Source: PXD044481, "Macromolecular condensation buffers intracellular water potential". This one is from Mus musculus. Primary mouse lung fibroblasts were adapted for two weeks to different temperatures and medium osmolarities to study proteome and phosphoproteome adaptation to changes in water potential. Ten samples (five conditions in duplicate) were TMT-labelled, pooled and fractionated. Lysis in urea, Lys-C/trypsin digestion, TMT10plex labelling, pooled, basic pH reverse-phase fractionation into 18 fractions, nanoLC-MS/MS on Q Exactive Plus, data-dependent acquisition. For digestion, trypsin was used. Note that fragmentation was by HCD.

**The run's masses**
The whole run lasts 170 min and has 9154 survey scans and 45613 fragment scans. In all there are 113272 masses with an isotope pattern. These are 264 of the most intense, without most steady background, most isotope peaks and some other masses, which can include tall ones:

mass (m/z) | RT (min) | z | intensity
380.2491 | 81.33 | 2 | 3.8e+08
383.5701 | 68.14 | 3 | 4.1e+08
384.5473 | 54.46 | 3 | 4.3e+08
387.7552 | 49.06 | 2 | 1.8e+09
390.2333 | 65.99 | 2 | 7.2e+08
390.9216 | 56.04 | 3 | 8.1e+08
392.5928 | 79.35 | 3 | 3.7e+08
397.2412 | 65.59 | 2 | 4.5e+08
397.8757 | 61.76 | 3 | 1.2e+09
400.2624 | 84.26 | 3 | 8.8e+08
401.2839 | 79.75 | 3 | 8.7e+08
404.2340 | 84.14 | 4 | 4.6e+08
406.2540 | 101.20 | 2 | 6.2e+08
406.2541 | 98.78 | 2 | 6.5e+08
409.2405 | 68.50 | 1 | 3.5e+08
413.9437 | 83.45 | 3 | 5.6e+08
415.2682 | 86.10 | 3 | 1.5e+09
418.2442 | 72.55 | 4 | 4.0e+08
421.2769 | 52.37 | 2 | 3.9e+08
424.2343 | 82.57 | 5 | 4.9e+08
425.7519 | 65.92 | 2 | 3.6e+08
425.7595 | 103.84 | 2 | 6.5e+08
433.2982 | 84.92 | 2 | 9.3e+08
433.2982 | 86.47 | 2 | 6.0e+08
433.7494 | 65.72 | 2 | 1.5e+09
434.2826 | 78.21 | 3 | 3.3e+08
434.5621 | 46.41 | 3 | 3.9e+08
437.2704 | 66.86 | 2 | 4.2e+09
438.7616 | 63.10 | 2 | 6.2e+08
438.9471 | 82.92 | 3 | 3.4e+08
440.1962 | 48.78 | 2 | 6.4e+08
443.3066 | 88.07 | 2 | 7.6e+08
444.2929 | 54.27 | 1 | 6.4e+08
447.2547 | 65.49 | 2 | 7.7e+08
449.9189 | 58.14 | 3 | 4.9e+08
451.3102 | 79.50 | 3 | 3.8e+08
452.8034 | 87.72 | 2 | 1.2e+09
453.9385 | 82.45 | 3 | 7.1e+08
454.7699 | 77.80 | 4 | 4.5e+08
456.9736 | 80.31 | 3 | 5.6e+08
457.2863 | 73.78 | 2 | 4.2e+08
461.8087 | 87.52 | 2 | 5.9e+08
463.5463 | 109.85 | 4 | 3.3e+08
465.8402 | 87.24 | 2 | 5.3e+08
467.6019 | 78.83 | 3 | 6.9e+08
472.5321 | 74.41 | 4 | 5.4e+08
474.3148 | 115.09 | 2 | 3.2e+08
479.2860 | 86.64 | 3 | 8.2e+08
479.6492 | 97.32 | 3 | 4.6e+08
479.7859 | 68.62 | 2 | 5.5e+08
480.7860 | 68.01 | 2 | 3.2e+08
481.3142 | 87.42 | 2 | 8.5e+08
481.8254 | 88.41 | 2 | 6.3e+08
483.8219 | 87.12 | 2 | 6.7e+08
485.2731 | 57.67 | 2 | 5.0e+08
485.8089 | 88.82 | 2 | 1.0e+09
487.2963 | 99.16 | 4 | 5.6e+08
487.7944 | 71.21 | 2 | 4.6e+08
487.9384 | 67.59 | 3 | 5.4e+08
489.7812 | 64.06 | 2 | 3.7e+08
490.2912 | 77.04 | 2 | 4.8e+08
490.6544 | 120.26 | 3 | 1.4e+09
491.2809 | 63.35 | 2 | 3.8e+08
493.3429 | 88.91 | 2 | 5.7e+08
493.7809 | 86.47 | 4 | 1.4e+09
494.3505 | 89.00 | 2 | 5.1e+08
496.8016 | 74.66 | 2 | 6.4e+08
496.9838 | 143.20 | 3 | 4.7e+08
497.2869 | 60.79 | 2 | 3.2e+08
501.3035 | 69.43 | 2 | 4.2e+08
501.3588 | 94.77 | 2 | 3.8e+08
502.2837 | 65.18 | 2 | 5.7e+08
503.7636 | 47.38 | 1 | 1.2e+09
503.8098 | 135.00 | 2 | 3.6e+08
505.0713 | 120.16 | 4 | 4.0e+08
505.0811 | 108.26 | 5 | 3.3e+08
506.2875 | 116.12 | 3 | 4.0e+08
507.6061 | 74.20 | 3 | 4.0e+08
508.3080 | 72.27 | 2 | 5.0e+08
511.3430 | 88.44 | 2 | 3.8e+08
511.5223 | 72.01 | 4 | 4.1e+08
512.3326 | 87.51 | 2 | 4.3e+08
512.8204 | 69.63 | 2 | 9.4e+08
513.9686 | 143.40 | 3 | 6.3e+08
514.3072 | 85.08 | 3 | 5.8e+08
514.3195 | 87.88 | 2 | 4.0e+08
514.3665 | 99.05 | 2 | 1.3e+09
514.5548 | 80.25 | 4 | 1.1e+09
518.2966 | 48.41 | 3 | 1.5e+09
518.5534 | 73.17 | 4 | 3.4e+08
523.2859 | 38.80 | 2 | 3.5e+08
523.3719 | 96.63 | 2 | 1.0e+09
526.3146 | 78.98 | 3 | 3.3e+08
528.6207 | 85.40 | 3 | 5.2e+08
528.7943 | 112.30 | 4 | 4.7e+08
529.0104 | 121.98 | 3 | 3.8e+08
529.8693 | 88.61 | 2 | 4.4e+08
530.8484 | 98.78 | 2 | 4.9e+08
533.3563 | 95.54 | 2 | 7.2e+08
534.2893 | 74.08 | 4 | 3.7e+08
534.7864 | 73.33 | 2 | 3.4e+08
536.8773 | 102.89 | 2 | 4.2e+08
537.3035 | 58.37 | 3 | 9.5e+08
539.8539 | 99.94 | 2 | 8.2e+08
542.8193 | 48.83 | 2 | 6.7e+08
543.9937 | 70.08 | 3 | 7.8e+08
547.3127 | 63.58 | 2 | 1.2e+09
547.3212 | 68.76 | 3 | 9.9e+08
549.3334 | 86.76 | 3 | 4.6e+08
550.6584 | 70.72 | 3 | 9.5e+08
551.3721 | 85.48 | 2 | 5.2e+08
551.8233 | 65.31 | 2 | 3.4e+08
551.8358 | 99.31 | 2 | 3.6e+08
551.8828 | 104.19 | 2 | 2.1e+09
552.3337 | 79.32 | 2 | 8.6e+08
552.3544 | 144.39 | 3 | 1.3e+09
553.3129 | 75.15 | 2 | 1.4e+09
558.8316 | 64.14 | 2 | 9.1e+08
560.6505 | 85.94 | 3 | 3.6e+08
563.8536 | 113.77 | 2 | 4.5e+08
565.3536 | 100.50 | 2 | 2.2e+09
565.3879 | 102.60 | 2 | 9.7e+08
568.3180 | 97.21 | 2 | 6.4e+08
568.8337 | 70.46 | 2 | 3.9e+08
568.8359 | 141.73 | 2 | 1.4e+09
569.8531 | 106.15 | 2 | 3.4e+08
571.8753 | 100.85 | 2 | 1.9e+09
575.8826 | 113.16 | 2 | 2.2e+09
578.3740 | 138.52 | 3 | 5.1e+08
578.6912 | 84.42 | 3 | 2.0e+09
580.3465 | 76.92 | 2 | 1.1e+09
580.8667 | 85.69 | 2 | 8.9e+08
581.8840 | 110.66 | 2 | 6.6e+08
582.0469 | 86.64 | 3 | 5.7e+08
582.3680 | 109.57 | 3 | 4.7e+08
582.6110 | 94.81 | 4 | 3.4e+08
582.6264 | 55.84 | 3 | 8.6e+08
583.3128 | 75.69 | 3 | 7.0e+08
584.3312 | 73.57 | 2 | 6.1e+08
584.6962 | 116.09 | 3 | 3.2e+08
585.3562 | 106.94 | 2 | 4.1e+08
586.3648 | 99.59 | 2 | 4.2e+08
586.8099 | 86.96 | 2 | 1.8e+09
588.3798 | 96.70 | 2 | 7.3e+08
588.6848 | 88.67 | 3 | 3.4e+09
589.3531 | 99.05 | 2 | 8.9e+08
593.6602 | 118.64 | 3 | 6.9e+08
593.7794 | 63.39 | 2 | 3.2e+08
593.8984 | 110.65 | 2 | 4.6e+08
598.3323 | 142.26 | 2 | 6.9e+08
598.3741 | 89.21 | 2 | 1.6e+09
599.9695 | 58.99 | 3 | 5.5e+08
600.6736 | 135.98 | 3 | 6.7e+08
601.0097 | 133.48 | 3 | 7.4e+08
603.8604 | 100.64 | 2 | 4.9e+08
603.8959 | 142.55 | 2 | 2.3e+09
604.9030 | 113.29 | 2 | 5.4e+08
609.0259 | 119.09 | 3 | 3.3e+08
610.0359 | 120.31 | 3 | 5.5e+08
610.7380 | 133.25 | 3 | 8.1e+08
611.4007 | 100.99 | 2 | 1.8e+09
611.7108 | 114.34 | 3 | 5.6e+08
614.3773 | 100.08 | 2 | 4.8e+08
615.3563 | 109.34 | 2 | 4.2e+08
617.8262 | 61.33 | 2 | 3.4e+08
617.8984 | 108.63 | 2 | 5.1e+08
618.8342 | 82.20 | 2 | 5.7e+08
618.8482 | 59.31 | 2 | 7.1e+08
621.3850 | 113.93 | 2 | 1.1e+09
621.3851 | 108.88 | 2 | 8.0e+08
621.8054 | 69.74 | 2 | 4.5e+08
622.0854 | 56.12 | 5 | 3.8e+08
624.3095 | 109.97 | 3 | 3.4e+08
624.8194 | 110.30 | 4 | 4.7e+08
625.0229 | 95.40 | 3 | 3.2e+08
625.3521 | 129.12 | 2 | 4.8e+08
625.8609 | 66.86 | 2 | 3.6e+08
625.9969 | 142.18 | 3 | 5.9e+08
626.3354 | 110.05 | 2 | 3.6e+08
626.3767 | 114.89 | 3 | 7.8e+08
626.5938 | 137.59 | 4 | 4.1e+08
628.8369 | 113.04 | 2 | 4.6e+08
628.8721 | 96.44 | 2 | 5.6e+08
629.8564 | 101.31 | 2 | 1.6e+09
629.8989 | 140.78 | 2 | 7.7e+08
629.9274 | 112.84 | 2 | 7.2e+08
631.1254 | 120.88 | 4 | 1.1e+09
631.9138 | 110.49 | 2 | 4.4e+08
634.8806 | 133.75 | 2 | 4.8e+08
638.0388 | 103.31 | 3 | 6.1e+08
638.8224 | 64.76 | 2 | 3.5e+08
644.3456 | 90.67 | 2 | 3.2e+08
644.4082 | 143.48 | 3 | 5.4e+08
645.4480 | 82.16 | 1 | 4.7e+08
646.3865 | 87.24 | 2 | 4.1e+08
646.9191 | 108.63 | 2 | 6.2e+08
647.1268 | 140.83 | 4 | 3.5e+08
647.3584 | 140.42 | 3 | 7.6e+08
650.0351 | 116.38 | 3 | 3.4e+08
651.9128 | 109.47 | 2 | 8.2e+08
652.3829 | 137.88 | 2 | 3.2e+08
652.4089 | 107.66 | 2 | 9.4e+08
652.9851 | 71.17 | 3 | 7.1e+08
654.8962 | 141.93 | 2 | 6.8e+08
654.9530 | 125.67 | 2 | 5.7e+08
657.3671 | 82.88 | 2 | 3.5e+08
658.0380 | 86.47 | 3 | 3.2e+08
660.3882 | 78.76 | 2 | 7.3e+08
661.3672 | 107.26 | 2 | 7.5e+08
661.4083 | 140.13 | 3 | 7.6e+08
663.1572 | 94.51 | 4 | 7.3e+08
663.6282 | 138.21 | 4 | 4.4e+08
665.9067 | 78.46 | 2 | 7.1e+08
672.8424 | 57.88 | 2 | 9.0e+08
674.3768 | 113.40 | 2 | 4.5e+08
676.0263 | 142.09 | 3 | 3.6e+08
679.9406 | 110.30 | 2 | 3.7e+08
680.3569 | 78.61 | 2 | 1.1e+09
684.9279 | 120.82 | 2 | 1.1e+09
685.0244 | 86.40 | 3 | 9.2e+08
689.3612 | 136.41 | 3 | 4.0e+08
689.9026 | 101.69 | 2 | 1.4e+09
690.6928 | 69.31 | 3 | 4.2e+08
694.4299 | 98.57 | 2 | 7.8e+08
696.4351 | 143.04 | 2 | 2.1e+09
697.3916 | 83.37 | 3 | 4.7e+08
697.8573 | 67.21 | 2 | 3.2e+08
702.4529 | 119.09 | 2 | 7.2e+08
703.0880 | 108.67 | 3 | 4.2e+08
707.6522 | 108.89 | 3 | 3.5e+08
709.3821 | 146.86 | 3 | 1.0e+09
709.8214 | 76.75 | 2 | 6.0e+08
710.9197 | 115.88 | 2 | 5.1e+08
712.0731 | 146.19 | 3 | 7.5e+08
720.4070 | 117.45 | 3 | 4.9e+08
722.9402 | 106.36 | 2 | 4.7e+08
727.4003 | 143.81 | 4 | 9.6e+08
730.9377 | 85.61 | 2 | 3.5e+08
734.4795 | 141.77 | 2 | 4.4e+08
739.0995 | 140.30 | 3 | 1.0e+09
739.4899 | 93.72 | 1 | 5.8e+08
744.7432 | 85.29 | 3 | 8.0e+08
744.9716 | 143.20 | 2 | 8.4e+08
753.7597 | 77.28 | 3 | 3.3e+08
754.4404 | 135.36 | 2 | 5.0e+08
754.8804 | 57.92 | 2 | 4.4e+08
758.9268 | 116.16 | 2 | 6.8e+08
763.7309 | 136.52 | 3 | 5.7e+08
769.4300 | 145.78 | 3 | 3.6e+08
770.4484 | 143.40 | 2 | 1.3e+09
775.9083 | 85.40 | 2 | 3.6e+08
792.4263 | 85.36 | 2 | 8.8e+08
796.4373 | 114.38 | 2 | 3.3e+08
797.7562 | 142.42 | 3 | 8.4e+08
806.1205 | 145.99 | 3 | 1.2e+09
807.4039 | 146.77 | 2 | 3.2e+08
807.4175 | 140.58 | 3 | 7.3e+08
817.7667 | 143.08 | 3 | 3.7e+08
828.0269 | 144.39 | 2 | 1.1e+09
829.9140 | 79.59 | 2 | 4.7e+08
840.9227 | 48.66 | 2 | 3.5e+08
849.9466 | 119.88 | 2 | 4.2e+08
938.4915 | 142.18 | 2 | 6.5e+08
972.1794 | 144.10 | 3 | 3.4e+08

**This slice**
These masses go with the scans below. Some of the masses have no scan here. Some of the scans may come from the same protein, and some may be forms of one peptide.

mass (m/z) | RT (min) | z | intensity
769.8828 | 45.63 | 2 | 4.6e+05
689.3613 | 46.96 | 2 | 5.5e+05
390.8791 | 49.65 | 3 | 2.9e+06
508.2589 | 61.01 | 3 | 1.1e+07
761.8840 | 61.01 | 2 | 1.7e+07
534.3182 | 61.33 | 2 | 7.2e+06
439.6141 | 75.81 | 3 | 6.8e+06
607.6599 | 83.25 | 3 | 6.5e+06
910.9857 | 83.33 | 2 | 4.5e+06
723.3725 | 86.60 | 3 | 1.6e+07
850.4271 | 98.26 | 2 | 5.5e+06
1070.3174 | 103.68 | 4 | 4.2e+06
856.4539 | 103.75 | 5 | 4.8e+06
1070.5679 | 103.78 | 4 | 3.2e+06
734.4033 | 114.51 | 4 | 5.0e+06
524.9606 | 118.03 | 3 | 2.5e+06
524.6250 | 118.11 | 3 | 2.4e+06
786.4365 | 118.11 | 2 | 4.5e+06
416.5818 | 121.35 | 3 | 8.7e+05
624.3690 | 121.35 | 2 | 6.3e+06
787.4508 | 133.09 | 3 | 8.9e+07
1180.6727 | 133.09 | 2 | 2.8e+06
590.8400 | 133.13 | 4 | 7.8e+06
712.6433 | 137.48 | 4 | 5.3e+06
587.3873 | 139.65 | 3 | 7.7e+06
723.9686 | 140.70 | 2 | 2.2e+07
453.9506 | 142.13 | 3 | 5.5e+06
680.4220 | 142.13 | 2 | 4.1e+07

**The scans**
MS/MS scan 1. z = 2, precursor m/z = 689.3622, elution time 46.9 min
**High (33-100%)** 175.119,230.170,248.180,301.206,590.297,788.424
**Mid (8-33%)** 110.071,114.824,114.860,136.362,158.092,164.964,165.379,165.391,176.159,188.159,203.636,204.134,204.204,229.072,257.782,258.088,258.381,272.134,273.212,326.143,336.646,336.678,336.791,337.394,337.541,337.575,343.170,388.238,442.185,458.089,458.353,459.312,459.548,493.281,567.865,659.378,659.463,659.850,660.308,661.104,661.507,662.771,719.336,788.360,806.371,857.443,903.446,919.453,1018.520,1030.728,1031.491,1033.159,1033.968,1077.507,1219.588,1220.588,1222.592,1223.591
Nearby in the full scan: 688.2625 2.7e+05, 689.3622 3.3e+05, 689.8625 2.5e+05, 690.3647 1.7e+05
First choice: [TMT6plex]-ASSN[Deamidated]ESLVANR - high
Protein: Lamina-associated polypeptide 2, isoforms beta/delta/epsilon/gamma (Tmpo, Q61029)
Annotation: y(1)-NH3+ (158.092), y(1)+ (175.119), tag ion (230.170), y(2)-NH3+ (272.134), a(1)+ (273.212), b(1)+ (301.206), y(3)-NH3+ (343.170), b(2)+ (388.238), b(4)+ (590.297), y(6)+ (659.378), b(5)+ (719.336), b(6)-H2O+ (788.360), y(7)+ (788.424), b(6)+ (806.371), y(8)+ (903.446), b(7)+ (919.453), b(8)+ (1018.520), y(10)+ (1077.507)

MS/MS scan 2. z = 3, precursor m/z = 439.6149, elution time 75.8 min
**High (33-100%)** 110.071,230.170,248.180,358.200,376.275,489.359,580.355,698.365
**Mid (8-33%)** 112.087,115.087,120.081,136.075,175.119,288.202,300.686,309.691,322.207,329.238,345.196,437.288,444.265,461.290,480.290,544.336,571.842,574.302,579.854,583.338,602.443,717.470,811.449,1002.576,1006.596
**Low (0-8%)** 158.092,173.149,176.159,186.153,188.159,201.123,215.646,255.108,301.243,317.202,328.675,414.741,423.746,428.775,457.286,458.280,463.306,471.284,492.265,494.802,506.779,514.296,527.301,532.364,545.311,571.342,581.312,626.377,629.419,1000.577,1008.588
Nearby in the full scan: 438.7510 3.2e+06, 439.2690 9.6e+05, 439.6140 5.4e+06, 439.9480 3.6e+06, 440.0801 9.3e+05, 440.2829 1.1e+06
First choice: [TMT6plex]-VDRDILK[TMT6plex] - high
Protein: Lamina-associated polypeptide 2, isoforms beta/delta/epsilon/gamma (Tmpo, Q61029)
Annotation: immonium R-NH3 (112.087), tag ion (230.170), b(3)++ (300.686), a(1)+ (301.243), b(1)+ (329.238), b(4)++ (358.200), y(1)+ (376.275), b(5)++ (414.741), y(5)-NH3++ (428.775), y(5)++ (437.288), b(2)+ (444.265), b(6)++ (471.284), y(2)+ (489.359), y(6)++ (494.802), b(3)-NH3+ (583.338), y(3)+ (602.443), b(4)-NH3+ (698.365), y(4)+ (717.470), b(5)-NH3+ (811.449)

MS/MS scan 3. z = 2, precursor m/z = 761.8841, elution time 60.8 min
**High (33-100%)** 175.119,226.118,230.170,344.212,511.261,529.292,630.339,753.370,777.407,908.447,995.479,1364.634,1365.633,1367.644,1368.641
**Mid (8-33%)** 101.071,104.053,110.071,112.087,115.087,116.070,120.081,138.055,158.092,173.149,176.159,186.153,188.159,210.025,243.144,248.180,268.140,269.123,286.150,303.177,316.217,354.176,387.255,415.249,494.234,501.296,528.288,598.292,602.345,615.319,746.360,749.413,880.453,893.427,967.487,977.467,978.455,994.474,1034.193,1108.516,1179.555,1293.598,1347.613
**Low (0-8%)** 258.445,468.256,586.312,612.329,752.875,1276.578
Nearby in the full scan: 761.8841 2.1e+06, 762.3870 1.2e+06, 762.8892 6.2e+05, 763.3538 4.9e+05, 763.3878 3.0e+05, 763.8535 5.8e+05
First choice: [TMT6plex]-NANTFMSPQQR - high
Protein: Matrix Gla protein (Mgp, P19788)
Annotation: immonium Q (101.071), immonium M (104.053), immonium R-NH3 (112.087), immonium F (120.081), y(1)-NH3+ (158.092), y(1)+ (175.119), internal PQ (226.118), tag ion (230.170), y(2)-NH3+ (286.150), y(2)+ (303.177), a(1)+ (316.217), b(1)+ (344.212), internal PQQ (354.176), a(2)+ (387.255), b(2)+ (415.249), a(3)+ (501.296), y(4)-NH3+ (511.261), y(4)+ (528.288), b(3)+ (529.292), y(5)-NH3+ (598.292), a(4)+ (602.345), b(4)-H2O+ (612.329), y(5)+ (615.319), b(4)+ (630.339), y(6)+ (746.360), a(5)+ (749.413), parent-H2O++ (752.875), parent-NH3++ (753.370), b(5)+ (777.407), a(6)+ (880.453), y(7)+ (893.427), b(6)+ (908.447), a(7)+ (967.487), b(7)-H2O+ (977.467), b(7)-NH3+ (978.455), y(8)+ (994.474), b(7)+ (995.479), y(9)+ (1108.516), y(10)+ (1179.555)

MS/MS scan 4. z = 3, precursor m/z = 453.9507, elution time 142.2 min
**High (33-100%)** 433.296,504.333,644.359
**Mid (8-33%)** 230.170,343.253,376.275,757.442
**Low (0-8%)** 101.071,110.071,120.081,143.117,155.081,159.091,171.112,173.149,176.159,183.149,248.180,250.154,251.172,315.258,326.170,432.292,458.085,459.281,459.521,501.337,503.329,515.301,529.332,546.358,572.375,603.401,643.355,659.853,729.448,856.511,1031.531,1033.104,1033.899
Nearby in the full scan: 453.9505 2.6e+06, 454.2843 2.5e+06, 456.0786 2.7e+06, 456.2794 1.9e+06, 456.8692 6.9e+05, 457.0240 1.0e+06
First choice: [TMT6plex]-LWDLVAGK[TMT6plex] - high
Protein: Pleiotropic regulator 1 (Plrg1, Q922V4)
Annotation: internal VA-CO (143.117), immonium W (159.091), internal VA (171.112), tag ion (230.170), a(1)+ (315.258), b(1)+ (343.253), y(1)+ (376.275), y(2)+ (433.296), a(2)+ (501.337), y(3)+ (504.333), b(2)+ (529.332), y(4)+ (603.401), b(3)+ (644.359), a(4)+ (729.448), b(4)+ (757.442), b(5)+ (856.511)

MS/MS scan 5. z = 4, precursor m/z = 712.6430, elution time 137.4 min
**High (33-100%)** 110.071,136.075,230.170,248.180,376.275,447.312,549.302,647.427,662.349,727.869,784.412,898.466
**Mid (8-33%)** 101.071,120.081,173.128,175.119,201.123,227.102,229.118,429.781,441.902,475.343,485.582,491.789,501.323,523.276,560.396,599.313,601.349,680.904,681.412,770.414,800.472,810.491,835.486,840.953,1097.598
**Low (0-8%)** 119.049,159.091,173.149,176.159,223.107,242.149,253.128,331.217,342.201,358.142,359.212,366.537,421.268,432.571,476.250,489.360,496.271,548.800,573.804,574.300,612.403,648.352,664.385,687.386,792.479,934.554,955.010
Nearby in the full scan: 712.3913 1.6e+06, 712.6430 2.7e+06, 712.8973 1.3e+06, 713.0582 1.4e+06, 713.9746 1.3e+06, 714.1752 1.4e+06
First choice: [TMT6plex]-EHEK[TMT6plex]DPEMLIDLQYSLAK[TMT6plex] selected as M+1 - high
Protein: Dedicator of cytokinesis protein 11 (Dock11, A2AF47)
Annotation: immonium Q (101.071), immonium H (110.071), immonium Y (136.075), internal SL-CO (173.128), internal SL (201.123), internal PE (227.102), internal ID (229.118), tag ion (230.170), internal LQ (242.149), a(1)+ (331.217), internal LID (342.201), internal PEM (358.142), b(1)+ (359.212), b(5)+++ (366.537), y(1)+ (376.275), b(7)+++ (441.902), y(2)+ (447.312), b(8)+++ (485.582), b(4)++ (491.789), b(2)+ (496.271), b(9)+++ (523.276), b(5)++ (549.302), y(3)+ (560.396), b(11)+++ (599.313), y(4)+ (647.427), b(7)++ (662.349), b(8)++ (727.869), b(9)++ (784.412), y(5)-H2O+ (792.479), y(5)+ (810.491), b(10)++ (840.953), b(11)++ (898.466), b(12)++ (955.010), b(5)+ (1097.598)

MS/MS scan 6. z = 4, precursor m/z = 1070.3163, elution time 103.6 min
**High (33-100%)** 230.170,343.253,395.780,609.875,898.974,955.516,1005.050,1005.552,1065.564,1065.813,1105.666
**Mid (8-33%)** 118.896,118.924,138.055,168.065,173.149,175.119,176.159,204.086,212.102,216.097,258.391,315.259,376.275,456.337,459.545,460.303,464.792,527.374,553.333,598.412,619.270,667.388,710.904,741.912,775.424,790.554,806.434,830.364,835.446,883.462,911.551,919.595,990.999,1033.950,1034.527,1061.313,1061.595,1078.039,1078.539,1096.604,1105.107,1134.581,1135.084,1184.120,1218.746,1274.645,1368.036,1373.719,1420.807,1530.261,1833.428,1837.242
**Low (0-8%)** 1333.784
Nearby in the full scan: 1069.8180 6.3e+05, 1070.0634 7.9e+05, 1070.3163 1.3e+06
First choice: [TMT6plex]-LIAASSRPNQAGSEGQLVLSSSQSEESDLGEEGK[TMT6plex]K[TMT6plex] selected as M+2 - high
Protein: DCC-interacting protein 13-alpha (Appl1, Q8K3H0)
Annotation: internal PN (212.102), internal SQ (216.097), tag ion (230.170), a(1)+ (315.259), b(1)+ (343.253), y(1)+ (376.275), y(3)++ (395.780), b(2)+ (456.337), y(4)++ (460.303), b(7)++ (464.792), b(3)+ (527.374), y(6)++ (553.333), b(4)+ (598.412), y(7)++ (609.875), y(8)++ (667.388), y(9)++ (710.904), b(13)++ (741.912), y(10)++ (775.424), y(3)+ (790.554), b(14)++ (806.434), y(12)++ (883.462), b(16)++ (898.974), b(7)-NH3+ (911.551), y(4)+ (919.595), b(17)++ (955.516), y(14)++ (990.999), b(18)++ (1005.050), b(18)++ M+1 (1005.552), y(15)++ (1034.527), b(19)++ (1061.595), parent-NH3++++ (1065.564), parent-NH3++++ M+1 (1065.813), y(16)++ (1078.039), y(16)++ M+1 (1078.539), b(20)-NH3++ (1096.604), b(20)++ (1105.107), y(6)+ (1105.666), y(17)++ (1134.581), y(17)++ M+1 (1135.084), y(18)++ (1184.120), y(7)+ (1218.746), y(9)+ (1420.807)

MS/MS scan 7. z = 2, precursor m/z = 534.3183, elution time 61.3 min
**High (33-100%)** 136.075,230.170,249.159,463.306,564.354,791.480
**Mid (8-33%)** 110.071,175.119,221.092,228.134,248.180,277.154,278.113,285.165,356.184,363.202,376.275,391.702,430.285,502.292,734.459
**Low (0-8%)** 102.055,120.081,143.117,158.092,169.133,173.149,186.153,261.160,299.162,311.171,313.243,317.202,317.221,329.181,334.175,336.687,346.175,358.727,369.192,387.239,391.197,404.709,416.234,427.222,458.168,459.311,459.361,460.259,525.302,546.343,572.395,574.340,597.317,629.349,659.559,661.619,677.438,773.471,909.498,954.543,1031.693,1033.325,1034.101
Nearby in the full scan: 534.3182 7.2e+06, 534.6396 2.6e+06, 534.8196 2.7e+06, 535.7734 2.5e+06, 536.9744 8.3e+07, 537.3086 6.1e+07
First choice: IYGGLTSK[TMT6plex] - high
Protein: Programmed cell death 6-interacting protein (Pdcd6ip, Q9WU78)
Annotation: immonium Y (136.075), internal YG (221.092), internal GGL (228.134), tag ion (230.170), a(2)+ (249.159), b(2)+ (277.154), internal YGG (278.113), internal GGLT (329.181), b(3)+ (334.175), y(5)-H2O++ (358.727), a(4)+ (363.202), y(1)+ (376.275), y(6)-H2O++ (387.239), b(4)+ (391.197), y(2)+ (463.306), y(3)-H2O+ (546.343), y(3)+ (564.354), y(4)+ (677.438), y(5)+ (734.459), y(6)-H2O+ (773.471), y(6)+ (791.480), y(7)+ (954.543)

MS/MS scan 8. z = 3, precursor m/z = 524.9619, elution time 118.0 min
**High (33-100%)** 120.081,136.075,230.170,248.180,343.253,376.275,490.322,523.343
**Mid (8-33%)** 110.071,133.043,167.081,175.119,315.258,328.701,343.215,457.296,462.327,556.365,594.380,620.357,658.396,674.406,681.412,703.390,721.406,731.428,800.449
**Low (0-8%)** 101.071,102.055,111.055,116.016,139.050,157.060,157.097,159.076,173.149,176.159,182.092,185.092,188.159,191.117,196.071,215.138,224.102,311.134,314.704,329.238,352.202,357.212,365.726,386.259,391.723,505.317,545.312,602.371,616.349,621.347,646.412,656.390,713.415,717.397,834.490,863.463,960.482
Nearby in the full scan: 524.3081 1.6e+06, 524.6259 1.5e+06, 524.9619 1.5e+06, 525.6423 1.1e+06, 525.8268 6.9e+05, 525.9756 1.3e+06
First choice: [TMT6plex]-LFPSGC[Carbamidomethyl]SAFK[TMT6plex] selected as M+1 - high
Protein: Dedicator of cytokinesis protein 11 (Dock11, A2AF47)
Annotation: immonium F (120.081), immonium C(cam) (133.043), internal PS-CO (157.097), internal SA (159.076), internal PS-H2O (167.081), internal PS (185.092), tag ion (230.170), a(1)+ (315.258), b(1)+ (343.253), y(1)+ (376.275), a(2)+ (462.327), b(2)+ (490.322), y(2)+ (523.343), y(3)+ (594.380), a(4)+ (646.412), b(4)-H2O+ (656.390), b(4)+ (674.406), y(4)+ (681.412), b(5)-H2O+ (713.415), b(5)+ (731.428), b(7)-H2O+ (960.482)

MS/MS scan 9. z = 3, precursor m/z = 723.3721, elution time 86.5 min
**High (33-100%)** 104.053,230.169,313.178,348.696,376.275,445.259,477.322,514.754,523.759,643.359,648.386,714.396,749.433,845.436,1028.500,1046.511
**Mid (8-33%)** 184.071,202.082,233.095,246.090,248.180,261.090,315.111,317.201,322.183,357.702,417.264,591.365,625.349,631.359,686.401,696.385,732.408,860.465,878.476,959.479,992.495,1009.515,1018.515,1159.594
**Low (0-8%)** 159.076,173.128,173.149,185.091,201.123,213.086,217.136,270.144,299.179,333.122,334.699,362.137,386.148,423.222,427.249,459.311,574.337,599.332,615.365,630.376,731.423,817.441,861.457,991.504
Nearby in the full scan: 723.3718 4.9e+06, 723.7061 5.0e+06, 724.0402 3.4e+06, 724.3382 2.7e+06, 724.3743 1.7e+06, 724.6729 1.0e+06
First choice: [TMT6plex]-SQPTAMNSIMETGNTK[TMT6plex] - high
Protein: Pleiotropic regulator 1 (Plrg1, Q922V4)
Annotation: immonium M (104.053), internal TG (159.076), internal SI-CO (173.128), internal NS-H2O (184.071), internal SI (201.123), internal NS (202.082), tag ion (230.169), internal ME-CO (233.095), internal MN (246.090), internal ME (261.090), internal PTA (270.144), internal MNS-H2O (315.111), b(1)+ (317.201), internal MNS (333.122), internal MET (362.137), y(1)+ (376.275), a(2)+ (417.264), b(2)-H2O+ (427.249), b(2)+ (445.259), y(2)-H2O+ (459.311), y(2)+ (477.322), y(3)-NH3+ (574.337), y(3)+ (591.365), a(4)+ (615.365), b(4)-H2O+ (625.349), y(4)-H2O+ (630.376), y(4)-NH3+ (631.359), b(4)+ (643.359), y(4)+ (648.386), a(5)+ (686.401), b(5)-H2O+ (696.385), b(5)+ (714.396), y(5)-H2O+ (731.423), y(5)-NH3+ (732.408), y(5)+ (749.433), a(6)+ (817.441), b(6)+ (845.436), y(6)-H2O+ (860.465), y(6)-NH3+ (861.457), y(6)+ (878.476), b(7)+ (959.479), y(7)-H2O+ (991.504), y(7)-NH3+ (992.495), y(7)+ (1009.515), a(8)+ (1018.515), b(8)-H2O+ (1028.500), b(8)+ (1046.511), b(9)+ (1159.594)

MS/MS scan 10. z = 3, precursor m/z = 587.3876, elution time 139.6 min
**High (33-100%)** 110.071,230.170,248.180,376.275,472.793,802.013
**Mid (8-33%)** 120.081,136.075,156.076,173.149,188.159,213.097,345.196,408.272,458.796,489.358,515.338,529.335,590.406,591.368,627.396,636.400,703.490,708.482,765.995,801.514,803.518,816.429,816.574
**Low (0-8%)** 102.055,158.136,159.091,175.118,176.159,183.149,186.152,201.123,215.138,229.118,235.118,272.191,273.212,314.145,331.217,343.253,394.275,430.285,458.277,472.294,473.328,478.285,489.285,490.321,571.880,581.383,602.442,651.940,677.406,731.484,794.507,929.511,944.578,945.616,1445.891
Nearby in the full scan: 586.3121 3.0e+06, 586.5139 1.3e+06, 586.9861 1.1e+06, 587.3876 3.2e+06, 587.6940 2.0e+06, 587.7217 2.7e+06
First choice: [TMT6plex]-DLK[TMT6plex]EILTLK[TMT6plex] - high
Protein: DCC-interacting protein 13-alpha (Appl1, Q8K3H0)
Annotation: immonium E (102.055), tag ion (230.170), b(1)+ (345.196), y(1)+ (376.275), b(3)++ (408.272), a(2)+ (430.285), b(2)+ (458.277), b(4)++ (472.793), y(2)+ (489.358), b(5)++ (529.335), parent-H2O+++ (581.383), y(3)+ (590.406), b(7)-H2O++ (627.396), b(7)++ (636.400), y(7)++ (651.940), y(4)+ (703.490), y(8)++ (708.482), y(5)+ (816.574), b(4)+ (944.578), y(6)+ (945.616)

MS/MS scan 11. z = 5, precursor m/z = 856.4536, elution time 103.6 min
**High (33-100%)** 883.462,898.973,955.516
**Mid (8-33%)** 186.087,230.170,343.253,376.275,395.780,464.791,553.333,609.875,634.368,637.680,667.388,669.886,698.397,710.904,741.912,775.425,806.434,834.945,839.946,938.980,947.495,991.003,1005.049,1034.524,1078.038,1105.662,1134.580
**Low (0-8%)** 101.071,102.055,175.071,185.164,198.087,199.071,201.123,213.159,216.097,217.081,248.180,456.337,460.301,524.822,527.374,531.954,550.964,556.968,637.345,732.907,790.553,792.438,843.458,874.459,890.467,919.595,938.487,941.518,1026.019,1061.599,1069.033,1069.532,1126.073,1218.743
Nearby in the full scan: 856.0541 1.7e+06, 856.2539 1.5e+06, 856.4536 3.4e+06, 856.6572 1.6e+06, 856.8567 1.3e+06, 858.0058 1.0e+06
First choice: [TMT6plex]-LIAASSRPNQAGSEGQLVLSSSQSEESDLGEEGK[TMT6plex]K[TMT6plex] selected as M+2 - high
Protein: DCC-interacting protein 13-alpha (Appl1, Q8K3H0)
Annotation: immonium Q (101.071), immonium E (102.055), internal SS (175.071), internal LV-CO (185.164), internal GQ (186.087), internal SQ-H2O (198.087), internal SE-H2O (199.071), internal LS (201.123), internal LV (213.159), internal SQ (216.097), internal SE (217.081), tag ion (230.170), b(1)+ (343.253), y(1)+ (376.275), y(3)++ (395.780), b(2)+ (456.337), y(4)++ (460.301), b(7)++ (464.791), y(5)++ (524.822), b(3)+ (527.374), y(6)++ (553.333), y(7)++ (609.875), b(10)++ (634.368), y(8)++ (667.388), b(11)++ (669.886), b(12)++ (698.397), y(9)++ (710.904), b(13)-H2O++ (732.907), b(13)++ (741.912), y(10)++ (775.425), y(3)+ (790.553), b(14)++ (806.434), b(15)++ (834.945), y(11)++ (839.946), y(12)-H2O++ (874.459), y(12)++ (883.462), b(16)-NH3++ (890.467), b(16)++ (898.973), y(4)+ (919.595), y(13)-H2O++ (938.487), y(13)-NH3++ (938.980), y(13)++ (947.495), b(17)++ (955.516), y(14)++ (991.003), b(18)++ (1005.049), y(15)-NH3++ (1026.019), y(15)++ (1034.524), b(19)++ (1061.599), y(16)-H2O++ (1069.033), y(16)-NH3++ (1069.532), y(16)++ (1078.038), y(6)+ (1105.662), y(17)-NH3++ (1126.073), y(17)++ (1134.580), y(7)+ (1218.743)

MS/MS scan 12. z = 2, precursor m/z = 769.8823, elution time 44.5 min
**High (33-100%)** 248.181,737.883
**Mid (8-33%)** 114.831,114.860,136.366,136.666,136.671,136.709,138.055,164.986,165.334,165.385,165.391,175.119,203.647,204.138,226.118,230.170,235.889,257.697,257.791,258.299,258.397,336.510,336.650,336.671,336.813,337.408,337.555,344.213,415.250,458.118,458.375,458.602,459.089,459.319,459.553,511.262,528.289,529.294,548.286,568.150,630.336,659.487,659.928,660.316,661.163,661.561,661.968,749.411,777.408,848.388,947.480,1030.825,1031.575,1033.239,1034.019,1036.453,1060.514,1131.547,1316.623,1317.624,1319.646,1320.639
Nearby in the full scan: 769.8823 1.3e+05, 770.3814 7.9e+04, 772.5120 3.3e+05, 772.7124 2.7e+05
Against scan 3, the neutral mass is about 16.00 Da heavier. The peaks in common include that scan's b(1)+, b(2)+, b(3)+, b(4)+, b(5)+, y(1)+ and y(4)+.
First choice: [TMT6plex]-NANTFM[Oxidation]SPQQR - fairly high
Protein: Matrix Gla protein (Mgp, P19788)
Annotation: y(1)+ (175.119), tag ion (230.170), b(1)+ (344.213), b(2)+ (415.250), y(4)-NH3+ (511.262), y(4)+ (528.289), b(3)+ (529.294), b(4)+ (630.336), parent-CH4SO++ (737.883), a(5)+ (749.411), b(5)+ (777.408), b(7)-CH4SO+ (947.480), y(9)-CH4SO+ (1060.514), y(10)-CH4SO+ (1131.547)

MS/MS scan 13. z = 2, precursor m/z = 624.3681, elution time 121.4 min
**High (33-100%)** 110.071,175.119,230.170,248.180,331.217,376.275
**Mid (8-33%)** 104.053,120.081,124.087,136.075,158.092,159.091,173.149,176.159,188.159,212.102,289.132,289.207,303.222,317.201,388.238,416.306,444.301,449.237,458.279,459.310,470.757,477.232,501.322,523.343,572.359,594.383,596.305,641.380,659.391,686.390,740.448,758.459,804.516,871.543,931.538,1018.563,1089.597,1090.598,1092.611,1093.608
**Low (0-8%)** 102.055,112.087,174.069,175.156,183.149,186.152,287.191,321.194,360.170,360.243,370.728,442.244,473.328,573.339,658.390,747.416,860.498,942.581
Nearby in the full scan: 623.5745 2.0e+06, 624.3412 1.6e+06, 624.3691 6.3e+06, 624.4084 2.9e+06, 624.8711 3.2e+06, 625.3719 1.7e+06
First choice: [TMT6plex]-SALASVLAMR - high
Protein: Protein PML (Pml, Q60953)
Annotation: immonium M (104.053), immonium R-NH3 (112.087), y(1)-NH3+ (158.092), y(1)+ (175.119), tag ion (230.170), y(2)-NH3+ (289.132), a(1)+ (289.207), b(1)+ (317.201), y(3)-NH3+ (360.170), a(2)+ (360.243), b(2)+ (388.238), a(3)+ (473.328), b(3)+ (501.322), b(4)+ (572.359), b(5)-H2O+ (641.380), b(5)+ (659.391), b(6)-H2O+ (740.448), y(7)+ (747.416), b(6)+ (758.459), y(8)+ (860.498), b(7)+ (871.543), y(9)+ (931.538), b(8)+ (942.581)

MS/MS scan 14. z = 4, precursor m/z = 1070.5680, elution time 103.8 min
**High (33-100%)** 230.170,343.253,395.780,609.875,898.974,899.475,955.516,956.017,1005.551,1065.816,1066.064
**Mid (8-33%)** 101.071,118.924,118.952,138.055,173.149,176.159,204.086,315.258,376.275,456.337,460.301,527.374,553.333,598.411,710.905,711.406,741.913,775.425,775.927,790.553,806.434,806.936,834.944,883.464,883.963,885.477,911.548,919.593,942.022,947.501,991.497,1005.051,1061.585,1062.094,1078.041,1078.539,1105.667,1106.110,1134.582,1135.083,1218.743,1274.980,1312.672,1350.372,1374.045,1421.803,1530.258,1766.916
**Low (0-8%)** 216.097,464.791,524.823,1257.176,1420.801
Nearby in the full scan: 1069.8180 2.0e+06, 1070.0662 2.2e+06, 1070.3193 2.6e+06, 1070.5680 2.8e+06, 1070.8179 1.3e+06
First choice: [TMT6plex]-LIAASSRPNQAGSEGQLVLSSSQSEESDLGEEGK[TMT6plex]K[TMT6plex] selected as M+3 - fairly high
Protein: DCC-interacting protein 13-alpha (Appl1, Q8K3H0)
Annotation: immonium Q (101.071), internal SQ (216.097), tag ion (230.170), a(1)+ (315.258), b(1)+ (343.253), y(1)+ (376.275), y(3)++ (395.780), b(2)+ (456.337), y(4)++ (460.301), b(7)++ (464.791), y(5)++ (524.823), b(3)+ (527.374), y(6)++ (553.333), b(4)+ (598.411), y(7)++ (609.875), y(9)++ (710.905), y(9)++ M+1 (711.406), b(13)++ (741.913), y(10)++ (775.425), y(10)++ M+1 (775.927), y(3)+ (790.553), b(14)++ (806.434), b(14)++ M+1 (806.936), b(15)++ (834.944), y(12)++ (883.464), y(12)++ M+1 (883.963), b(16)++ (898.974), b(16)++ M+1 (899.475), b(7)-NH3+ (911.548), y(4)+ (919.593), b(17)++ (955.516), b(17)++ M+1 (956.017), b(18)++ (1005.051), b(18)++ M+1 (1005.551), b(19)++ (1061.585), b(19)++ M+1 (1062.094), y(16)++ (1078.041), y(16)++ M+1 (1078.539), y(6)+ (1105.667), y(17)++ (1134.582), y(17)++ M+1 (1135.083), y(7)+ (1218.743), y(9)+ (1420.801), y(9)+ M+1 (1421.803)

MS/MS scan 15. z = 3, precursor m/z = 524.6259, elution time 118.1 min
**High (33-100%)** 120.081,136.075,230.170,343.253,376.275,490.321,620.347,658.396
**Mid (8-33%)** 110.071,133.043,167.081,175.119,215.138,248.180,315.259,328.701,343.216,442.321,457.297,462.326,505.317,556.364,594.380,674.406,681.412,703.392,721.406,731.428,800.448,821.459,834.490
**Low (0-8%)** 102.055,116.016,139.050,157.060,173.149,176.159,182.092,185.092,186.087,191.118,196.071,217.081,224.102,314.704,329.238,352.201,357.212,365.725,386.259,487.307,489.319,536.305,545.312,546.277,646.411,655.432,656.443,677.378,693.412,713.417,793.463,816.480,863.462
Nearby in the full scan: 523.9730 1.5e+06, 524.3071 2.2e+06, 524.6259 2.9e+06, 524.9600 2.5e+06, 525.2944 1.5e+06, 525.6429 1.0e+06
First choice: [TMT6plex]-LFPSGC[Carbamidomethyl]SAFK[TMT6plex] - high
Protein: Dedicator of cytokinesis protein 11 (Dock11, A2AF47)
Annotation: immonium F (120.081), immonium C(cam) (133.043), tag ion (230.170), a(1)+ (315.259), b(1)+ (343.253), y(1)+ (376.275), a(2)+ (462.326), b(2)+ (490.321), y(3)+ (594.380), a(4)+ (646.411), b(4)+ (674.406), y(4)+ (681.412), b(5)-H2O+ (713.417), b(5)+ (731.428)

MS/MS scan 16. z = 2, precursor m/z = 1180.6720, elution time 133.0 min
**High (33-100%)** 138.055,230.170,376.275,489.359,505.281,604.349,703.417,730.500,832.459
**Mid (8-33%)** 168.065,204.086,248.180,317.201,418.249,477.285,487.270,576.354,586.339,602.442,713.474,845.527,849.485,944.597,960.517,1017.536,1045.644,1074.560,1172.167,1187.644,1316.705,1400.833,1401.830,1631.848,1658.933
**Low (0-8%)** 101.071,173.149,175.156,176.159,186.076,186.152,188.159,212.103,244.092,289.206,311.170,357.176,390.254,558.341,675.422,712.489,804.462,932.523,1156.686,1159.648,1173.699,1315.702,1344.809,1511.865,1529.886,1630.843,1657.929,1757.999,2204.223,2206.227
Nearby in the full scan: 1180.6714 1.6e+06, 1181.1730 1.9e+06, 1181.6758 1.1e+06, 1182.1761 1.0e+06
First choice: [TMT6plex]-STSVVEQGGIQTVDQLIK[TMT6plex] - high
Protein: Programmed cell death 6-interacting protein (Pdcd6ip, Q9WU78)
Annotation: immonium Q (101.071), tag ion (230.170), internal DQ (244.092), a(1)+ (289.206), b(1)+ (317.201), internal VEQ (357.176), y(1)+ (376.275), a(2)+ (390.254), b(2)+ (418.249), a(3)+ (477.285), b(3)-H2O+ (487.270), y(2)+ (489.359), b(3)+ (505.281), a(4)+ (576.354), b(4)-H2O+ (586.339), y(3)+ (602.442), b(4)+ (604.349), a(5)+ (675.422), b(5)+ (703.417), y(4)-H2O+ (712.489), y(4)-NH3+ (713.474), y(4)+ (730.500), a(6)+ (804.462), b(6)+ (832.459), y(5)+ (845.527), a(7)+ (932.523), y(6)+ (944.597), b(7)+ (960.517), b(8)+ (1017.536), y(7)+ (1045.644), b(9)+ (1074.560), a(10)+ (1159.648), parent-NH3++ (1172.167), y(8)+ (1173.699), b(10)+ (1187.644), b(11)+ (1315.702), b(11)+ M+1 (1316.705), y(11)+ (1400.833), y(11)+ M+1 (1401.830), y(12)-NH3+ (1511.865), b(14)+ (1630.843), b(14)+ M+1 (1631.848), y(13)+ (1657.929), y(13)+ M+1 (1658.933)

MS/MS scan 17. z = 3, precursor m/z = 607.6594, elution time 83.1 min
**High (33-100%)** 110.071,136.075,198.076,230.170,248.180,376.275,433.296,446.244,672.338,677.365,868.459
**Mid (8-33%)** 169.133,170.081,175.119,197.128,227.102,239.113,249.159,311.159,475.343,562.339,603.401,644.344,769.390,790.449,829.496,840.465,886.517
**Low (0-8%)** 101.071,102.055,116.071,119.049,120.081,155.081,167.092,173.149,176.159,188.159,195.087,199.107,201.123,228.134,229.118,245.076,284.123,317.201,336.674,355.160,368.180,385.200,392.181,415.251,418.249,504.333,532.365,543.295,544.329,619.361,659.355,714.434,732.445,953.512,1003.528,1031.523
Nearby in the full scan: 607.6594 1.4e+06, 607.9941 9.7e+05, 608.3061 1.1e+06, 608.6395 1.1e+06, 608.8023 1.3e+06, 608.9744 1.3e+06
First choice: [TMT6plex]-SEPEPVYIDEGK[TMT6plex] - high
Protein: Signal transducing adapter molecule 2 (Stam2, O88811)
Annotation: immonium E (102.055), immonium Y (136.075), internal PV-CO (169.133), internal PV (197.128), internal EP-CO (199.107), internal ID-CO (201.123), internal EP (227.102), internal ID (229.118), tag ion (230.170), internal DE (245.076), b(1)+ (317.201), y(1)+ (376.275), internal YID (392.181), a(2)+ (418.249), y(2)+ (433.296), b(2)+ (446.244), b(3)+ (543.295), y(3)-H2O+ (544.329), y(3)+ (562.339), a(4)+ (644.344), y(4)-H2O+ (659.355), b(4)+ (672.338), y(4)+ (677.365), b(5)+ (769.390), y(5)+ (790.449), a(6)+ (840.465), b(6)+ (868.459), y(6)+ (953.512), a(7)+ (1003.528), b(7)+ (1031.523)

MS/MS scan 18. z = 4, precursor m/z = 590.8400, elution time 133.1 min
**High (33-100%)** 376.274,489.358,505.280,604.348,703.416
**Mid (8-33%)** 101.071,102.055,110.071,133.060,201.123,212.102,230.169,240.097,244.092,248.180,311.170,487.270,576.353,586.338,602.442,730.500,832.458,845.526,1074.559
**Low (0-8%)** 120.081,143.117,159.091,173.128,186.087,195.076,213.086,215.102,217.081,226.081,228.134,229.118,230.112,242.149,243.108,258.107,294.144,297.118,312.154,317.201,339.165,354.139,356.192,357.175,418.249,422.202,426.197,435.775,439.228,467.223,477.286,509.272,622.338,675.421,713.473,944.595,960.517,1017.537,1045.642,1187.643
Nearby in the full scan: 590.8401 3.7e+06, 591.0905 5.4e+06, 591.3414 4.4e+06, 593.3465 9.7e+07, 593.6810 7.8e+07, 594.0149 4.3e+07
Same neutral mass as scan 16, at another charge and at about the same time. Recurring here: that scan's b(10)+, y(1)+, y(2)+, y(3)+, y(4)+, y(5)+, y(6)+ and y(7)+.
First choice: [TMT6plex]-STSVVEQGGIQTVDQLIK[TMT6plex] - high
Protein: Programmed cell death 6-interacting protein (Pdcd6ip, Q9WU78)
Annotation: immonium Q (101.071), immonium E (102.055), internal TV-CO (173.128), internal QG (186.087), internal TV (201.123), internal QT-H2O (212.102), internal VD (215.102), internal GGI (228.134), internal VE (229.118), internal QT (230.112), tag ion (230.169), internal EQ-H2O (240.097), internal IQ (242.149), internal QGG (243.108), internal DQ (244.092), internal EQ (258.107), b(1)+ (317.201), internal VEQ-H2O (339.165), internal QGGI (356.192), internal VEQ (357.175), y(1)+ (376.274), b(2)+ (418.249), a(3)+ (477.286), b(3)-H2O+ (487.270), y(2)+ (489.358), b(3)+ (505.280), a(4)+ (576.353), parent-H2O++++ (586.338), y(3)+ (602.442), b(4)+ (604.348), a(5)+ (675.421), b(5)+ (703.416), y(4)-NH3+ (713.473), y(4)+ (730.500), b(6)+ (832.458), y(5)+ (845.526), y(6)+ (944.595), b(7)+ (960.517), b(8)+ (1017.537), y(7)+ (1045.642), b(9)+ (1074.559), b(10)+ (1187.643)

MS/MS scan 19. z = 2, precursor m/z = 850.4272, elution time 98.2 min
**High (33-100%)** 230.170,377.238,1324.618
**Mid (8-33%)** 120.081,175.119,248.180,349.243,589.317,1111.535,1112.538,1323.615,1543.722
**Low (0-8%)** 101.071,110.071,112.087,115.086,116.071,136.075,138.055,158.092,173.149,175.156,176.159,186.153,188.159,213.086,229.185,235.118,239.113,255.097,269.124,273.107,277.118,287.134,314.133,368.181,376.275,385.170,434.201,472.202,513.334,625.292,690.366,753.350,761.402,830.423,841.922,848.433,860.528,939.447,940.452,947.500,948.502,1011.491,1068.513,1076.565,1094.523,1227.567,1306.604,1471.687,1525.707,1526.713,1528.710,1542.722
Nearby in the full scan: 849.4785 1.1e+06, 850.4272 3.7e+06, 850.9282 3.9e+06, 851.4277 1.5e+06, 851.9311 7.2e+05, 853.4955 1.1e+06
First choice: [TMT6plex]-FPDTASVQSSFER - high
Protein: SAFB-like transcription modulator (Sltm, Q8CH25)
Annotation: immonium Q (101.071), immonium R-NH3 (112.087), immonium F (120.081), y(1)-NH3+ (158.092), y(1)+ (175.119), tag ion (230.170), y(2)-NH3+ (287.134), internal PDT (314.133), a(1)+ (349.243), b(1)+ (377.238), internal PDTA (385.170), y(3)-NH3+ (434.201), internal PDTAS (472.202), b(3)+ (589.317), y(5)+ (625.292), b(4)+ (690.366), y(6)+ (753.350), b(5)+ (761.402), b(6)-H2O+ (830.423), b(6)+ (848.433), y(8)+ (939.447), b(7)+ (947.500), b(7)+ M+1 (948.502), y(10)+ (1111.535), y(12)+ (1323.615)

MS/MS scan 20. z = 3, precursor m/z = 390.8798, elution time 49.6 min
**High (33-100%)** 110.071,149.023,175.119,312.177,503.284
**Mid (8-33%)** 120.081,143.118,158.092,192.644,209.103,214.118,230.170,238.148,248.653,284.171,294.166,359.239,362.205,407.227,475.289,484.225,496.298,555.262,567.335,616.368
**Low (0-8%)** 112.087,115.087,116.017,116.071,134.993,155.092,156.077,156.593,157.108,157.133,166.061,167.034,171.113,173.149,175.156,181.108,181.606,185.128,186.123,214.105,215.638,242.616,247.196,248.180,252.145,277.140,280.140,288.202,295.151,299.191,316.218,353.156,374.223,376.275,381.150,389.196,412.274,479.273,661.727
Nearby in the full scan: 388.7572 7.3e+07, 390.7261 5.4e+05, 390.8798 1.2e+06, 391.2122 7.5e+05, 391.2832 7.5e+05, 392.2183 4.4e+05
First choice: [TMT6plex]-C[Carbamidomethyl]ILAGDHR - high
Protein: DNA-binding protein SMUBP-2 (Ighmbp2, P40694)
Annotation: immonium H (110.071), immonium R-NH3 (112.087), y(2)++ (156.593), y(1)-H2O+ (157.108), internal LA-CO (157.133), y(1)-NH3+ (158.092), y(1)+ (175.119), internal LA (185.128), y(3)++ (214.105), tag ion (230.170), y(4)++ (242.616), y(2)-H2O+ (294.166), y(2)-NH3+ (295.151), y(2)+ (312.177), a(1)+ (362.205), internal AGDH (381.150), a(2)+ (475.289), y(4)+ (484.225), b(2)+ (503.284), y(5)+ (555.262), b(3)+ (616.368)

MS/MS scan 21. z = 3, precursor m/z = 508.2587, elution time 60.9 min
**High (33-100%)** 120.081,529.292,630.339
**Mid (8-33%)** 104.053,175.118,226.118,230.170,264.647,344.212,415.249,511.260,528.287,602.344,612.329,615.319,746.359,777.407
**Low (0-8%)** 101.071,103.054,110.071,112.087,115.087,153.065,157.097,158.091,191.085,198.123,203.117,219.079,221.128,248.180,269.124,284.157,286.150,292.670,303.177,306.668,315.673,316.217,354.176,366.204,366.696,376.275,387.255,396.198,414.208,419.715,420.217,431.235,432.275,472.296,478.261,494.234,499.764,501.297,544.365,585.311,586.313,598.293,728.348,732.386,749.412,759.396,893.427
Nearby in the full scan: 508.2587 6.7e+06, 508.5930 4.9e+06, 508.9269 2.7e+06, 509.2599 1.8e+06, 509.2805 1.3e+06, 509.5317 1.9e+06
Same neutral mass as scan 3, at another charge and at about the same time. The peaks in common include scan 3's b(4)+, b(5)+, y(1)+, y(2)+, y(4)+, y(5)+, y(6)+ and y(7)+.
First choice: [TMT6plex]-NANTFMSPQQR - high
Protein: Matrix Gla protein (Mgp, P19788)
Annotation: immonium Q (101.071), immonium M (104.053), immonium R-NH3 (112.087), immonium F (120.081), y(1)-NH3+ (158.091), y(1)+ (175.118), internal MS-CO (191.085), internal PQ-CO (198.123), internal MS (219.079), internal PQ (226.118), tag ion (230.170), y(4)++ (264.647), y(2)-NH3+ (286.150), y(2)+ (303.177), a(1)+ (316.217), b(1)+ (344.212), internal PQQ (354.176), a(2)+ (387.255), y(3)-NH3+ (414.208), b(2)+ (415.249), y(3)+ (431.235), a(3)+ (501.297), y(4)-NH3+ (511.260), y(4)+ (528.287), b(3)+ (529.292), y(5)-NH3+ (598.293), a(4)+ (602.344), b(4)-H2O+ (612.329), y(5)+ (615.319), b(4)+ (630.339), y(6)-H2O+ (728.348), y(6)+ (746.359), a(5)+ (749.412), b(5)-H2O+ (759.396), b(5)+ (777.407), y(7)+ (893.427)

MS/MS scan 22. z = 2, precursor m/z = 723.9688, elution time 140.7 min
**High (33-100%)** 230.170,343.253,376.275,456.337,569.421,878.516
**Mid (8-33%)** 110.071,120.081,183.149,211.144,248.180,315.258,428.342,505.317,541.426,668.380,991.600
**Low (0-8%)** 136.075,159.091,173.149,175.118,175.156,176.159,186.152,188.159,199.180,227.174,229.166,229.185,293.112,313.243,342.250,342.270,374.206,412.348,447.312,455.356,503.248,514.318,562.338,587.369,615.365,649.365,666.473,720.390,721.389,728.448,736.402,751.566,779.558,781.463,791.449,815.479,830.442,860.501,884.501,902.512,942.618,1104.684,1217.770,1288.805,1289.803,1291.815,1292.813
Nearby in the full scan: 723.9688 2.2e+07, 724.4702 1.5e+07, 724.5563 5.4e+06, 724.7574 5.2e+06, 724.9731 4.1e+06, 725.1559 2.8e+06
First choice: [TMT6plex]-LIIPIYEK[TMT6plex] - high
Protein: Dedicator of cytokinesis protein 11 (Dock11, A2AF47) (or a close relative)
Annotation: immonium Y (136.075), internal IP-CO (183.149), internal II-CO (199.180), internal IP (211.144), internal II (227.174), tag ion (230.170), internal YE (293.112), a(1)+ (315.258), b(1)+ (343.253), internal PIY (374.206), y(1)+ (376.275), a(2)+ (428.342), b(2)+ (456.337), internal PIYE (503.248), y(2)+ (505.317), a(3)+ (541.426), b(3)+ (569.421), b(4)+ (666.473), y(3)+ (668.380), a(5)+ (751.566), b(5)+ (779.558), y(4)+ (781.463), y(5)-H2O+ (860.501), y(5)+ (878.516), b(6)+ (942.618), y(6)+ (991.600), y(7)+ (1104.684)

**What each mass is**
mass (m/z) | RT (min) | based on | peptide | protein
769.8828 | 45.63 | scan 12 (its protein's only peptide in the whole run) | [TMT6plex]-NANTFM[Oxidation]SPQQR | Mgp (rests on one peptide)
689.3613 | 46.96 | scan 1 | [TMT6plex]-ASSN[Deamidated]ESLVANR | Tmpo
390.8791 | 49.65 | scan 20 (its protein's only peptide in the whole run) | [TMT6plex]-C[Carbamidomethyl]ILAGDHR | Ighmbp2 (rests on one peptide)
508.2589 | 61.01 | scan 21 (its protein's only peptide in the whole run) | [TMT6plex]-NANTFMSPQQR | Mgp (rests on one peptide)
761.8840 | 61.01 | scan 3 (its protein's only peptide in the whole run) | [TMT6plex]-NANTFMSPQQR | Mgp (rests on one peptide)
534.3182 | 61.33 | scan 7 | IYGGLTSK[TMT6plex] | Pdcd6ip
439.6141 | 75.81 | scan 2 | [TMT6plex]-VDRDILK[TMT6plex] | Tmpo
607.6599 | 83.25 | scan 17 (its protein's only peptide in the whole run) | [TMT6plex]-SEPEPVYIDEGK[TMT6plex] | Stam2 (rests on one peptide)
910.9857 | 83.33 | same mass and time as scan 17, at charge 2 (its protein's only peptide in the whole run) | [TMT6plex]-SEPEPVYIDEGK[TMT6plex] | Stam2 (rests on one peptide)
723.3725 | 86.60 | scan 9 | [TMT6plex]-SQPTAMNSIMETGNTK[TMT6plex] | Plrg1
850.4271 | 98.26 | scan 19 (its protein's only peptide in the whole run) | [TMT6plex]-FPDTASVQSSFER | Sltm (rests on one peptide)
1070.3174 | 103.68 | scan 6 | [TMT6plex]-LIAASSRPNQAGSEGQLVLSSSQSEESDLGEEGK[TMT6plex]K[TMT6plex] selected as M+2 | Appl1
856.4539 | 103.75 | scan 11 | [TMT6plex]-LIAASSRPNQAGSEGQLVLSSSQSEESDLGEEGK[TMT6plex]K[TMT6plex] selected as M+2 | Appl1
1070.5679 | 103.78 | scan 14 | [TMT6plex]-LIAASSRPNQAGSEGQLVLSSSQSEESDLGEEGK[TMT6plex]K[TMT6plex] selected as M+3 | Appl1
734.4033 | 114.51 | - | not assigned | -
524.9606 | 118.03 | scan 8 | [TMT6plex]-LFPSGC[Carbamidomethyl]SAFK[TMT6plex] selected as M+1 | Dock11
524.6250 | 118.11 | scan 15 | [TMT6plex]-LFPSGC[Carbamidomethyl]SAFK[TMT6plex] | Dock11
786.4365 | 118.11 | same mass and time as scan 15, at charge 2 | [TMT6plex]-LFPSGC[Carbamidomethyl]SAFK[TMT6plex] | Dock11
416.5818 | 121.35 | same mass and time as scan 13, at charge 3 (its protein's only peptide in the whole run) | [TMT6plex]-SALASVLAMR | Pml (rests on one peptide)
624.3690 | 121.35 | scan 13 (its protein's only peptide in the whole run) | [TMT6plex]-SALASVLAMR | Pml (rests on one peptide)
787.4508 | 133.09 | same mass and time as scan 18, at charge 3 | [TMT6plex]-STSVVEQGGIQTVDQLIK[TMT6plex] | Pdcd6ip
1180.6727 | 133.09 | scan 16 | [TMT6plex]-STSVVEQGGIQTVDQLIK[TMT6plex] | Pdcd6ip
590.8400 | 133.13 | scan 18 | [TMT6plex]-STSVVEQGGIQTVDQLIK[TMT6plex] | Pdcd6ip
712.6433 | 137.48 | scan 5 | [TMT6plex]-EHEK[TMT6plex]DPEMLIDLQYSLAK[TMT6plex] selected as M+1 | Dock11
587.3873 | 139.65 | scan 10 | [TMT6plex]-DLK[TMT6plex]EILTLK[TMT6plex] | Appl1
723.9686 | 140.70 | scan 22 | [TMT6plex]-LIIPIYEK[TMT6plex] | Dock11 (or a close relative)
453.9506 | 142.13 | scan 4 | [TMT6plex]-LWDLVAGK[TMT6plex] | Plrg1
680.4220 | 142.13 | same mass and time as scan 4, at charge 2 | [TMT6plex]-LWDLVAGK[TMT6plex] | Plrg1

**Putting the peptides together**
- Scans 1 and 2: 2 peptides of Lamina-associated polypeptide 2, isoforms beta/delta/epsilon/gamma (Tmpo, Q61029). These scans cover residues 286-296 and 339-345 of its 452 residues.
- Scans 4 and 9: 2 peptides of Pleiotropic regulator 1 (Plrg1, Q922V4). These scans cover residues 157-172 and 355-362 of its 513 residues.
- Scans 5, 8, 15 and 22: 3 peptides of Dedicator of cytokinesis protein 11 (Dock11, A2AF47). These scans cover residues 1592-1609, 1658-1667 and 1721-1728 of its 2073 residues. 1 of the peptides could also come from a close relative.
- Scans 6, 10, 11 and 14: 2 peptides of DCC-interacting protein 13-alpha (Appl1, Q8K3H0). These scans cover residues 122-130 and 668-702 of its 707 residues.
- Scans 7, 16 and 18: 2 peptides of Programmed cell death 6-interacting protein (Pdcd6ip, Q9WU78). These scans cover residues 421-438 and 607-614 of its 869 residues.